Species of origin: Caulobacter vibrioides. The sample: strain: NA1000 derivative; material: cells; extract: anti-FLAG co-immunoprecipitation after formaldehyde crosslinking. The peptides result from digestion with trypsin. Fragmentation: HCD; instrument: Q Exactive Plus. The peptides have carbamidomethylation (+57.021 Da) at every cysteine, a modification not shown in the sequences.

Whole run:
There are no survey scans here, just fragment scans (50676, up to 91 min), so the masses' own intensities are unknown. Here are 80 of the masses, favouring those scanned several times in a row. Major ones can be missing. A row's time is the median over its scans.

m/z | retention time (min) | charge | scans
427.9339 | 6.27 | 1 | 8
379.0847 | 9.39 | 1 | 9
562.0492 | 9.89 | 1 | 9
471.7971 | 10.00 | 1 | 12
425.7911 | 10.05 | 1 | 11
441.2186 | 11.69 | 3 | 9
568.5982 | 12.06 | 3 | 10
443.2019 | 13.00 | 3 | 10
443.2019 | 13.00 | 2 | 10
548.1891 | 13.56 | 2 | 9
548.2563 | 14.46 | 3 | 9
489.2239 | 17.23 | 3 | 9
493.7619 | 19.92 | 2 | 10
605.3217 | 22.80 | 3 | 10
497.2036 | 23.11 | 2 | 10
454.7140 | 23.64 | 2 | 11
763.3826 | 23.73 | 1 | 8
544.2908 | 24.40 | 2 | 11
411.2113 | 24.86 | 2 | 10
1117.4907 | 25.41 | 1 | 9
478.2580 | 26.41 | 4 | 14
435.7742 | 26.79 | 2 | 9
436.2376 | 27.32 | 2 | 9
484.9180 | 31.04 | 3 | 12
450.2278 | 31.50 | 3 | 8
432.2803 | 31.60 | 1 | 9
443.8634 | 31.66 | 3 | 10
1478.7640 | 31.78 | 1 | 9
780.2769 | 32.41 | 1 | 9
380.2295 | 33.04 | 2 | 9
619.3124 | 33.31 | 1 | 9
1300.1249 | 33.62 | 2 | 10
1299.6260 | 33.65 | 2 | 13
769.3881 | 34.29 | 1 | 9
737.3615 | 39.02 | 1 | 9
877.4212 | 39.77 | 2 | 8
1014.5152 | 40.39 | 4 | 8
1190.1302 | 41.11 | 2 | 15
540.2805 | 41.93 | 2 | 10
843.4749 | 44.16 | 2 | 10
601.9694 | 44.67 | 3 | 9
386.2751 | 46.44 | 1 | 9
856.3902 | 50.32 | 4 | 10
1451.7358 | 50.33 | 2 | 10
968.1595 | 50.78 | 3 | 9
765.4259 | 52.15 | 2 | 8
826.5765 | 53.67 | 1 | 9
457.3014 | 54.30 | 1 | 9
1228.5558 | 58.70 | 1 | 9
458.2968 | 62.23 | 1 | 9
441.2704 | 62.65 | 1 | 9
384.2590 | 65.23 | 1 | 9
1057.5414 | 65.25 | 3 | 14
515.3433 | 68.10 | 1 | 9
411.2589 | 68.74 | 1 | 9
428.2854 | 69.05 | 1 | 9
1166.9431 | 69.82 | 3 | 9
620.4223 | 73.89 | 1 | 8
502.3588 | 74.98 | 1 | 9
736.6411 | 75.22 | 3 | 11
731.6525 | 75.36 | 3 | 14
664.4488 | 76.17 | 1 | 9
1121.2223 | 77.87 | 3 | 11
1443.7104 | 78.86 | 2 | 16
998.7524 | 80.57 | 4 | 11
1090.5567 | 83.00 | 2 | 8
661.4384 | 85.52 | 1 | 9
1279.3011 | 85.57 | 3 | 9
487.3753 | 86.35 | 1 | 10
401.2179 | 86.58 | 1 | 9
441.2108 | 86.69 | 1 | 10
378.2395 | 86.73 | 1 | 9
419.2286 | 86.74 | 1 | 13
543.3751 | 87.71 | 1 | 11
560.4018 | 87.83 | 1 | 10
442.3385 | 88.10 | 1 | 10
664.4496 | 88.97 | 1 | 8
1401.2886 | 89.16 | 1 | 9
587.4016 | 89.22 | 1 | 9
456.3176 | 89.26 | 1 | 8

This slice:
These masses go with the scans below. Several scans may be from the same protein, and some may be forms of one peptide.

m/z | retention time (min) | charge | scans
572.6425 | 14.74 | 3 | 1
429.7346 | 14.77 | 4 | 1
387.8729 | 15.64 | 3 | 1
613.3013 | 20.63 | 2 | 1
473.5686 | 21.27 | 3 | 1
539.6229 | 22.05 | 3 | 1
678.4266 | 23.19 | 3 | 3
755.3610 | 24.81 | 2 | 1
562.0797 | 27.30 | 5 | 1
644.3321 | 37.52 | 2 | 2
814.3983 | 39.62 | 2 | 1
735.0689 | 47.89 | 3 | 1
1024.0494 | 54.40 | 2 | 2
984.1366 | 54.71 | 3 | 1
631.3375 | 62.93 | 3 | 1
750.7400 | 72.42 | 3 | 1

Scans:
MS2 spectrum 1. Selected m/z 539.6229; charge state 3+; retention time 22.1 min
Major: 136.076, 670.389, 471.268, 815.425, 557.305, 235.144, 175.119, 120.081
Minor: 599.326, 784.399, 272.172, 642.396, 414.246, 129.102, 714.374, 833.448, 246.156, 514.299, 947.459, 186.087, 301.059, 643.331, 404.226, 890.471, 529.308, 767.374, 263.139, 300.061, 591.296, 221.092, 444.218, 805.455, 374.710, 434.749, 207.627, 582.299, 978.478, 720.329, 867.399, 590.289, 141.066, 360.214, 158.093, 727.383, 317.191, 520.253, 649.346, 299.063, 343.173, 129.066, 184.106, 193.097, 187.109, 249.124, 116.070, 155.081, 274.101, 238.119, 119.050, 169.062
Peak identities: 136.076 imm Y, 670.389 b6, 471.268 y5, 557.305 b5, 175.119 y1, 599.326 y6, 784.399 y8, 642.396 a6, 414.246 y4, 833.448 b7, 246.156 y2, 947.459 y9, 186.087 GQ internal, 890.471 b8, 529.308 a5, 767.374 y8-NH3, 221.092 YG internal, 444.218 b4, 805.455 a7, 207.627 y4^2, 582.299 y6-NH3, 158.093 y1-NH3, 727.383 y7, 317.191 y3, 343.173 b3, 193.097 YG-CO internal, 155.081 GP internal
Candidates, best first: {"RADTLLYGQQGPAAR": 0.75, "something else": 0.25}

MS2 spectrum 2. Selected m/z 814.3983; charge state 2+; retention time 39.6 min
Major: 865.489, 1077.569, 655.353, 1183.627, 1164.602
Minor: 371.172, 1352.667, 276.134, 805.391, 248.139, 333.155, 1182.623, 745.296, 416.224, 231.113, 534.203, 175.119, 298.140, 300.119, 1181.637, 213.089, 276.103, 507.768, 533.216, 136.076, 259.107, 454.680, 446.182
Peak identities: 865.489 y9, 1077.569 y11, 655.353 y7, 1164.602 y12, 1352.667 y14, 276.134 b2, 805.391 p-H2O^2, 248.139 a2, 333.155 b3, 745.296 b7-H2O, 416.224 y4, 534.203 b5-NH3, 175.119 y1, 300.119 SPD internal, 213.089 PD internal, 276.103 GMS internal, 533.216 b5-H2O, 259.107 b2-NH3, 446.182 b4-H2O
Candidates, best first: {"QFGMSPDPIPAAGPSR": 0.99}

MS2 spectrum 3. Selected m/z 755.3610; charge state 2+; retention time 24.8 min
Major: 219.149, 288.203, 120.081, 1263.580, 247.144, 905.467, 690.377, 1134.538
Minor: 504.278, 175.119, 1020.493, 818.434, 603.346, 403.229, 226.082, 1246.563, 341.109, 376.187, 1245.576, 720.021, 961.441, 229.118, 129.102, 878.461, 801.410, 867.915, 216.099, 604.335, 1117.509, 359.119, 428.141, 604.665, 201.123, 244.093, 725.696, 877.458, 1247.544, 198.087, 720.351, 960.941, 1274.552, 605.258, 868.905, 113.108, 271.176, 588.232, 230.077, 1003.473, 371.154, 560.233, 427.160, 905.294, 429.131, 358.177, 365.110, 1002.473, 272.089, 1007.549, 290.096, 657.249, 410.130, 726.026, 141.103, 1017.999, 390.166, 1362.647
Peak identities: 219.149 a2, 288.203 y2, 120.081 imm F, 1263.580 y11, 247.144 b2, 905.467 y8, 690.377 y6, 1134.538 y10, 504.278 y4, 175.119 y1, 1020.493 y9, 818.434 y7, 603.346 y5, 403.229 y3, 226.082 EN-H2O internal, 1246.563 y11-NH3, 341.109 END-H2O internal, 376.187 b3, 1245.576 y11-H2O, 229.118 VE internal, 801.410 y7-NH3, 216.099 SQ internal, 1117.509 y10-NH3, 359.119 END internal, 201.123 VT internal, 244.093 EN internal, 198.087 SQ-H2O internal, 605.258 b5, 271.176 y2-NH3, 588.232 b5-NH3, 230.077 ND internal, 1003.473 y9-NH3, 358.177 b3-H2O, 1362.647 y12
Candidates, best first: {"FVENDSQSVTDIR": 0.99}

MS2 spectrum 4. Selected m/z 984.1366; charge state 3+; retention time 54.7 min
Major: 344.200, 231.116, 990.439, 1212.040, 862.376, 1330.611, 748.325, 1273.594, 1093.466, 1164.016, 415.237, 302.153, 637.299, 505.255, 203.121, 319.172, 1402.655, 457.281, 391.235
Peak identities: 344.200 b3, 231.116 b2, 990.439 y9, 1212.040 y23^2, 862.376 y8, 1330.611 y13, 1273.594 y12, 637.299 y12^2, 505.255 y4, 203.121 a2, 319.172 y3, 457.281 b4, 391.235 PPPV internal
Candidates, best first: {"MVLIAPPPVEDEEEAGPSVQNGGEWSGR": 0.90}

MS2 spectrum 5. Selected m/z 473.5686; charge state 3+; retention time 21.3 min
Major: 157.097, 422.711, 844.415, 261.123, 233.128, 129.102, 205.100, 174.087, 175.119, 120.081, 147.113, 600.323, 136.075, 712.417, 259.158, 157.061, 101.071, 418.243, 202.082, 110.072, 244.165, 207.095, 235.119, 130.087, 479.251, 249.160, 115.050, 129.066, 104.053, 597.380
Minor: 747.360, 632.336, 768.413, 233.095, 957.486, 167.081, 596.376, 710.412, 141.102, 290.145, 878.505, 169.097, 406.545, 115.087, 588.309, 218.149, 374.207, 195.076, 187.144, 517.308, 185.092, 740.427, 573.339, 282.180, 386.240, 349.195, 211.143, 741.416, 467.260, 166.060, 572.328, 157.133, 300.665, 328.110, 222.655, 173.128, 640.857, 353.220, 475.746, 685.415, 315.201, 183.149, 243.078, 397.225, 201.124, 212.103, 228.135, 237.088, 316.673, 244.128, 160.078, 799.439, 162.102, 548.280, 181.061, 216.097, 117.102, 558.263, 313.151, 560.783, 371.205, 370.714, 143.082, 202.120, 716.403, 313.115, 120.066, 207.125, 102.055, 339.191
Peak identities: 422.711 y7^2, 844.415 y7, 174.087 a2, 175.119 y1, 136.075 imm Y, 259.158 y4^2, 418.243 y3, 202.082 b2, 479.251 y8^2, 747.360 y6, 632.336 y5, 957.486 y8, 290.145 y2, 406.545 y10^3, 374.207 PYL internal, 517.308 y4, 316.673 y5^2, 558.263 b5-NH3, 560.783 y9^2
Candidates, best first: {"NSPYLPDDVKDR": 0.99}

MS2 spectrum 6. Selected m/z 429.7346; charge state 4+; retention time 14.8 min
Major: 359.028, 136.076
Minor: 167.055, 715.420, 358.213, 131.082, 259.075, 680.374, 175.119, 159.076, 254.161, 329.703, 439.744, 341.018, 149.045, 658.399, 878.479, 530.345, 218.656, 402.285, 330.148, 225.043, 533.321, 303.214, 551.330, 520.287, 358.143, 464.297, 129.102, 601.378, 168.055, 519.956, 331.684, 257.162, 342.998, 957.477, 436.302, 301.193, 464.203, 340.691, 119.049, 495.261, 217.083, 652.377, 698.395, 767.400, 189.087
Peak identities: 136.076 imm Y, 715.420 y7, 358.213 y7^2, 131.082 a2, 680.374 PRPISE internal, 175.119 y1, 159.076 b2, 329.703 y6^2, 439.744 y8^2, 658.399 y6, 878.479 y8, 530.345 y4, 402.285 y3, 303.214 y2, 551.330 PRPIS internal, 520.287 y14^3 iso1, 464.297 PRPI internal, 601.378 y5, 519.956 y14^3, 257.162 y4-NH3^2, 301.193 y5^2, 495.261 y9-H2O^2, 698.395 y7-NH3
Candidates, best first: {"ASPRPISEYGGAQVKR": 0.99}

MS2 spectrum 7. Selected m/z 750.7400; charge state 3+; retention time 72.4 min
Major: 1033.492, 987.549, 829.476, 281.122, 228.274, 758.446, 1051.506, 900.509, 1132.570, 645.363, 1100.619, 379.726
Peak identities: 1033.492 b10-H2O, 987.549 y10, 829.476 y8, 758.446 y7, 1051.506 b10, 900.509 y9, 1132.570 b11-H2O, 645.363 y6, 1100.619 y11, 379.726 y7^2
Candidates, best first: {"LLAHDADDLSVLSAALQDAIAK": 0.90}

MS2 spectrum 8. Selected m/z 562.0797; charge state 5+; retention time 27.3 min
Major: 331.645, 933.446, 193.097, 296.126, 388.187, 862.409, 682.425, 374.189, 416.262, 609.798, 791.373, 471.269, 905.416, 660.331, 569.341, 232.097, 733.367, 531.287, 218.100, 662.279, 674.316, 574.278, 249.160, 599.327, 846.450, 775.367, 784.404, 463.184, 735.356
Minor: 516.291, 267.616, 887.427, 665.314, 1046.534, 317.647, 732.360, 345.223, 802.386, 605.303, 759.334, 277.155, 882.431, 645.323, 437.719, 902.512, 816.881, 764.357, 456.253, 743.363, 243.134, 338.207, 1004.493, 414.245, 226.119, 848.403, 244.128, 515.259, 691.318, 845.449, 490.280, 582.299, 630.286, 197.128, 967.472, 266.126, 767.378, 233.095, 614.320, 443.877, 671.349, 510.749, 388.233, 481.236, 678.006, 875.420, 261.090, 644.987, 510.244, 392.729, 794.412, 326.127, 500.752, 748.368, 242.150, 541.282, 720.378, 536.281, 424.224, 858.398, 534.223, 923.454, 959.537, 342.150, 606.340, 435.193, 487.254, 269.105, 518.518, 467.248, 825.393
Peak identities: 331.645 b7^2, 933.446 y9, 296.126 b6^2, 388.187 b8^2, 862.409 y8, 416.262 y4, 791.373 y7, 660.331 y6, 232.097 b4^2, 531.287 y5, 662.279 b7, 775.367 b8, 463.184 b4, 267.616 b5^2, 1046.534 y10, 345.223 y3, 802.386 y16^2, 645.323 y12^2, 437.719 b9^2, 816.881 b18^2, 244.128 DK internal, 515.259 y10-NH3^2, 266.126 GHA internal, 233.095 ME-CO internal, 481.236 b10^2, 678.006 y21^3, 261.090 ME internal, 644.987 y20^3, 326.127 b3, 242.150 GAI internal, 534.223 b5, 923.454 y19^2, 435.193 a4, 269.105 b2
Candidates, best first: {"HMGHAGAIVSGGKGGAEDKIAAMEDAGIR": 0.99}

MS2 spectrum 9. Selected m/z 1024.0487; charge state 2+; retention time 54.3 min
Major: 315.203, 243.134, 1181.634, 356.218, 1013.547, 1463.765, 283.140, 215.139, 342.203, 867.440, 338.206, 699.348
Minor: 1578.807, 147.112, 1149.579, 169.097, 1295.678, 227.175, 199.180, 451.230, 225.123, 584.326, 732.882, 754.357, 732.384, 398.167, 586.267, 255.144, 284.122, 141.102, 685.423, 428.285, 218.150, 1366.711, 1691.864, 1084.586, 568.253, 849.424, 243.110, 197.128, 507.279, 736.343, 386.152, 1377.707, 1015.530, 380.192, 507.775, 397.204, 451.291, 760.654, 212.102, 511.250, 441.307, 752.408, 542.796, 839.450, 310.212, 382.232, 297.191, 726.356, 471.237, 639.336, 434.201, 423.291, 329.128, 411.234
Peak identities: 315.203 y3, 243.134 b2, 1181.634 y12, 356.218 b3, 1013.547 y10, 1463.765 y15, 283.140 PAN internal, 215.139 a2, 342.203 IID internal, 338.206 b3-H2O, 1578.807 y16, 147.112 y1, 169.097 PA internal, 1295.678 y13, 227.175 II internal, 199.180 II-CO internal, 451.230 PANPA internal, 225.123 b2-H2O, 584.326 b5, 732.882 y15^2 iso1, 732.384 y15^2, 398.167 DPAN internal, 586.267 PCAGSL internal, 284.122 DPA internal, 141.102 PA-CO internal, 685.423 y7, 428.285 y4, 218.150 y2, 1366.711 y14, 1691.864 y17, 1084.586 y11, 849.424 b8-NH3, 507.279 y10^2, 386.152 PCAG internal, 1015.530 p-NH3^2, 380.192 PANP internal, 451.291 b4-H2O, 212.102 NP internal, 752.408 b7, 542.796 y11^2, 297.191 y3-H2O, 639.336 y13-H2O^2, 329.128 APC internal
Candidates, best first: {"EIIIDPANPAPCAGSLIPAK": 0.99}

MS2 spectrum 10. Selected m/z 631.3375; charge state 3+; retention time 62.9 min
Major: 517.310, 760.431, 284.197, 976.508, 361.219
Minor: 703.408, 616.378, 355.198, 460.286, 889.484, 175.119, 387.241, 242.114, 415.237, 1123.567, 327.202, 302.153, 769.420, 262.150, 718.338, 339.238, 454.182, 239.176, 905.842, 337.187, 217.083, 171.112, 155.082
Peak identities: 517.310 y5, 760.431 y8, 284.197 b3, 976.508 y10, 361.219 y3, 703.408 y7, 616.378 y6, 355.198 PGSI internal, 460.286 y4, 889.484 y9, 175.119 y1, 387.241 a4, 242.114 PGS internal, 415.237 b4, 1123.567 y11, 302.153 GIM internal, 769.420 b8, 262.150 y2, 217.083 SE internal, 171.112 b2, 155.082 PG internal
Candidates, best first: {"IGIMPGSIFSEGSVGVVSR": 0.99}

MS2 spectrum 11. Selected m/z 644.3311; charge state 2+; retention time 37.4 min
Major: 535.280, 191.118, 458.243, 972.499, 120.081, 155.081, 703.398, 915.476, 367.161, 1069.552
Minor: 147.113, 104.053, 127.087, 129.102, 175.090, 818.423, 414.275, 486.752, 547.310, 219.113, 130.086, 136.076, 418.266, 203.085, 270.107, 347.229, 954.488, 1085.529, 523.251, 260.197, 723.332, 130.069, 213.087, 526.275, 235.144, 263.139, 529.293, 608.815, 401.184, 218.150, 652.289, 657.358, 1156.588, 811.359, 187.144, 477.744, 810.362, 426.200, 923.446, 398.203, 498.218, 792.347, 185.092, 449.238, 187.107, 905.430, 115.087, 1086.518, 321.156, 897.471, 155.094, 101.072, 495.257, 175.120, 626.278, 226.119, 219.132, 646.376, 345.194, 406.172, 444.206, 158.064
Peak identities: 535.280 y11^2, 191.118 a2, 458.243 y9^2, 972.499 y10, 120.081 imm F, 155.081 PG internal, 703.398 y7, 915.476 y9, 367.161 PGPD internal, 1069.552 y11, 147.113 y1, 127.087 PG-CO internal, 129.102 y1-H2O, 818.423 y8, 486.752 y10^2, 547.310 y5, 219.113 b2, 130.086 y1-NH3, 418.266 y4, 270.107 GPD internal, 347.229 y3, 954.488 y10-H2O, 523.251 PGPDGV internal, 260.197 y2, 213.087 PD internal, 526.275 y11-H2O^2, 529.293 y5-H2O, 608.815 y12^2, 477.744 y10-H2O^2, 498.218 PDGVE internal, 185.092 PD-CO internal, 449.238 y9-H2O^2, 897.471 y9-H2O, 646.376 y6
Candidates, best first: {"AFPGPDGVEASLK": 0.99}

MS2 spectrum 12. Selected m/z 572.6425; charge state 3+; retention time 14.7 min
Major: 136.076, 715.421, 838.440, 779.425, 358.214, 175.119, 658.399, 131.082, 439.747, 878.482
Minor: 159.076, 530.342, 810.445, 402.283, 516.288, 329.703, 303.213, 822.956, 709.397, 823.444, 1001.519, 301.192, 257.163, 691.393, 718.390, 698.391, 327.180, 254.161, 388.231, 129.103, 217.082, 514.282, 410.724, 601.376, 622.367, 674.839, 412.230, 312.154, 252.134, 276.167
The same neutral mass as scan 6, in a different charge state and at about the same time. Shared peaks include scan 6's y5, y5^2, y6, y6^2, y7, y7^2, y8 and y8^2.
Peak identities: 136.076 imm Y, 715.421 y7, 838.440 b8, 779.425 y14^2, 358.214 y7^2, 175.119 y1, 658.399 y6, 131.082 a2, 439.747 y8^2, 878.482 y8, 159.076 b2, 530.342 y4, 810.445 a8, 402.283 y3, 329.703 y6^2, 303.213 y2, 822.956 y15^2, 709.397 b7, 1001.519 b9, 301.192 y5^2, 257.163 y4-NH3^2, 691.393 b7-H2O, 698.391 y7-NH3, 254.161 PR internal, 217.082 SE internal, 410.724 b8-H2O^2, 601.376 y5, 622.367 b6, 412.230 b4
Candidates, best first: {"ASPRPISEYGGAQVKR": 0.99}

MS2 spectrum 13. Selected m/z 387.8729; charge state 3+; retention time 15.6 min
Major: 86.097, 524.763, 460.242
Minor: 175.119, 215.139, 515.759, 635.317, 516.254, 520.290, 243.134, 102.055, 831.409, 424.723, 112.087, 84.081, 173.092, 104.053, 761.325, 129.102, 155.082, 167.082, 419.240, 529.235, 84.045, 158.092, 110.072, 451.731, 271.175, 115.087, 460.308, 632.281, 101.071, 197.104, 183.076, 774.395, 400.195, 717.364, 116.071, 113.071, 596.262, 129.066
Peak identities: 86.097 imm L/I, 524.763 y9^2, 460.242 y8^2, 175.119 y1, 215.139 a2, 515.759 y9-H2O^2, 635.317 y5, 516.254 y9-NH3^2, 520.290 y4, 243.134 b2, 102.055 imm E, 831.409 y7-NH3, 424.723 y7^2, 112.087 imm R-NH3, 104.053 imm M, 419.240 y3, 84.045 imm E-H2O, 158.092 y1-NH3, 451.731 y8-NH3^2, 271.175 y2-NH3, 101.071 AG-CO internal, 774.395 y6-NH3, 400.195 AGRD internal, 129.066 AG internal
Candidates, best first: {"IEAGRDTMIR": 0.99}

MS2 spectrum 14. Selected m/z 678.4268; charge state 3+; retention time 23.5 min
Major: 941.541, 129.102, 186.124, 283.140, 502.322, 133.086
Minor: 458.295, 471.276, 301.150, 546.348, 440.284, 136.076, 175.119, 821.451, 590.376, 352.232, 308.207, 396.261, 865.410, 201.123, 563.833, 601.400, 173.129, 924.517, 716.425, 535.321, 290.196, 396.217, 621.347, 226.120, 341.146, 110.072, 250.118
Peak identities: no ion series assigned
Candidates, best first: no peptide assigned

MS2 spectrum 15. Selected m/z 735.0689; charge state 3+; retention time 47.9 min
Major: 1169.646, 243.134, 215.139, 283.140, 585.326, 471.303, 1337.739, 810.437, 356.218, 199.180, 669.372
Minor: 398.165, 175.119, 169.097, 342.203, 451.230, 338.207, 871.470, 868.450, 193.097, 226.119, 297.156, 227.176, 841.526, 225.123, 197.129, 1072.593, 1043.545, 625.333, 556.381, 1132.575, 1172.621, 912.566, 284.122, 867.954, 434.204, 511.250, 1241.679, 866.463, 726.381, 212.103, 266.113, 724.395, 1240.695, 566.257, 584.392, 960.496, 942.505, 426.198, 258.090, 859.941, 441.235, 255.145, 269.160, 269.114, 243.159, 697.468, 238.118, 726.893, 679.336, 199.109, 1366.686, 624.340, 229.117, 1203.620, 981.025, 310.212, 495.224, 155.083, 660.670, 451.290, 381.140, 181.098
Relative to scan 9, the neutral mass is about 156.10 Da heavier. Shared peaks include scan 9's b2 and b3. Moved by the same mass, divided by the ion's charge: scan 9's y3 to 471.303 (y4 here), y4 to 584.392 (y5 here), y7 to 841.526 (y8 here), y10 to 1169.646 (y11 here), y10^2 to 585.326 (y11^2 here).
Peak identities: 1169.646 y11, 243.134 b2, 215.139 a2, 283.140 PAN internal, 585.326 y11^2, 471.303 y4, 1337.739 y13, 810.437 y16^2, 356.218 b3, 199.180 II-CO internal, 669.372 y13^2, 398.165 DPAN internal, 175.119 y1, 169.097 PA internal, 342.203 IID internal, 451.230 PANPA internal, 338.207 b3-H2O, 227.176 II internal, 841.526 y8, 225.123 b2-H2O, 1072.593 y10, 912.566 y9, 284.122 DPA internal, 867.954 y17^2, 866.463 b8, 212.103 NP internal, 1240.695 y12, 584.392 y5, 258.090 PC internal, 697.468 y6, 229.117 ID internal, 981.025 y19^2, 451.290 b4-H2O
Candidates, best first: {"EIIIDPANPAPCAGSLIPAKR": 0.99}

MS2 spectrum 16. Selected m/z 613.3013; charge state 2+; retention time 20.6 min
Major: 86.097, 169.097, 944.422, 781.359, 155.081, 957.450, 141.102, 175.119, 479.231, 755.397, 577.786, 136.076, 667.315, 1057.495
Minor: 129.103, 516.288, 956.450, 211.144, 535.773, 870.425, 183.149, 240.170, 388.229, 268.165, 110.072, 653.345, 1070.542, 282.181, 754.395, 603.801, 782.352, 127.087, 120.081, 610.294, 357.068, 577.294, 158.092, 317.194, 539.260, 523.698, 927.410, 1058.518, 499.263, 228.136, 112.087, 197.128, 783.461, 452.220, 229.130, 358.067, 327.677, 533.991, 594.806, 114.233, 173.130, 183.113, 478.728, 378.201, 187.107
Peak identities: 86.097 imm L/I, 169.097 b2, 944.422 y9, 781.359 y8, 141.102 a2, 175.119 y1, 577.786 y11^2, 136.076 imm Y, 667.315 y7, 211.144 PL internal, 183.149 PL-CO internal, 282.181 b3, 610.294 y6, 158.092 y1-NH3, 539.260 y5, 112.087 imm R-NH3
Candidates, best first: {"APLYNGASYGGR": 0.99}

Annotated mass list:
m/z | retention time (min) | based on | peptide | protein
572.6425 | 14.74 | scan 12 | ASPRPISEYGGAQVKR | Uncharacterized protein (A0A0H3C9A3)
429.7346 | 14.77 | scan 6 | ASPRPISEYGGAQVKR | Uncharacterized protein (A0A0H3C9A3)
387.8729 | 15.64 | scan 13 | IEAGRDTMIR | rpoD
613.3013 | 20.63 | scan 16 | APLYNGASYGGR | Translation initiation factor IF-2 (A0A0H3CBA9)
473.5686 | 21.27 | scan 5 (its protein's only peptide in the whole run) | NSPYLPDDVKDR | arfB (rests on one peptide)
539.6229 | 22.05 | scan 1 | RADTLLYGQQGPAAR (uncertain) | -
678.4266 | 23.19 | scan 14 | unlabelled | -
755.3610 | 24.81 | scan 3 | FVENDSQSVTDIR | rpoD
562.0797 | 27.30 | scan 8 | HMGHAGAIVSGGKGGAEDKIAAMEDAGIR | sucD
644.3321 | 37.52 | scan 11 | AFPGPDGVEASLK | Uncharacterized protein (A0A0H3C9A3)
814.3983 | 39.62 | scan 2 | QFGMSPDPIPAAGPSR | Translation initiation factor IF-2 (A0A0H3CBA9)
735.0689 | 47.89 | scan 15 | EIIIDPANPAPCAGSLIPAKR | Uncharacterized protein (A0A0H3C9A3)
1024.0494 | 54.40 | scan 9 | EIIIDPANPAPCAGSLIPAK | Uncharacterized protein (A0A0H3C9A3)
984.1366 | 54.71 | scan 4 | MVLIAPPPVEDEEEAGPSVQNGGEWSGR | Translation initiation factor IF-2 (A0A0H3CBA9)
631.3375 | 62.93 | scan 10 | IGIMPGSIFSEGSVGVVSR | sucD
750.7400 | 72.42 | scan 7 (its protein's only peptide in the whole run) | LLAHDADDLSVLSAALQDAIAK | DUF2948 domain-containing protein (A0A0H3CAM6) (rests on one peptide)

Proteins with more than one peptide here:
- Scans 2, 4 and 16: 3 peptides of Translation initiation factor IF-2 (CCNA_02719, A0A0H3CBA9). These scans cover residues 41-52 and 153-196 of its 204 residues.
- Scans 3 and 13: 2 peptides of RNA polymerase sigma factor RpoD (rpoD, P52324). These scans cover residues 140-149 and 368-380 of its 652 residues.
- Scans 6, 9, 11, 12 and 15: 4 peptides of Uncharacterized protein (CCNA_02219, A0A0H3C9A3). These scans cover residues 61-73, 99-114 and 231-251 of its 262 residues.
- Scans 8 and 10: 2 peptides of Succinate--CoA ligase [ADP-forming] subunit alpha (sucD, A0A0H3C3C4). These scans cover residues 135-153 and 248-276 of its 294 residues.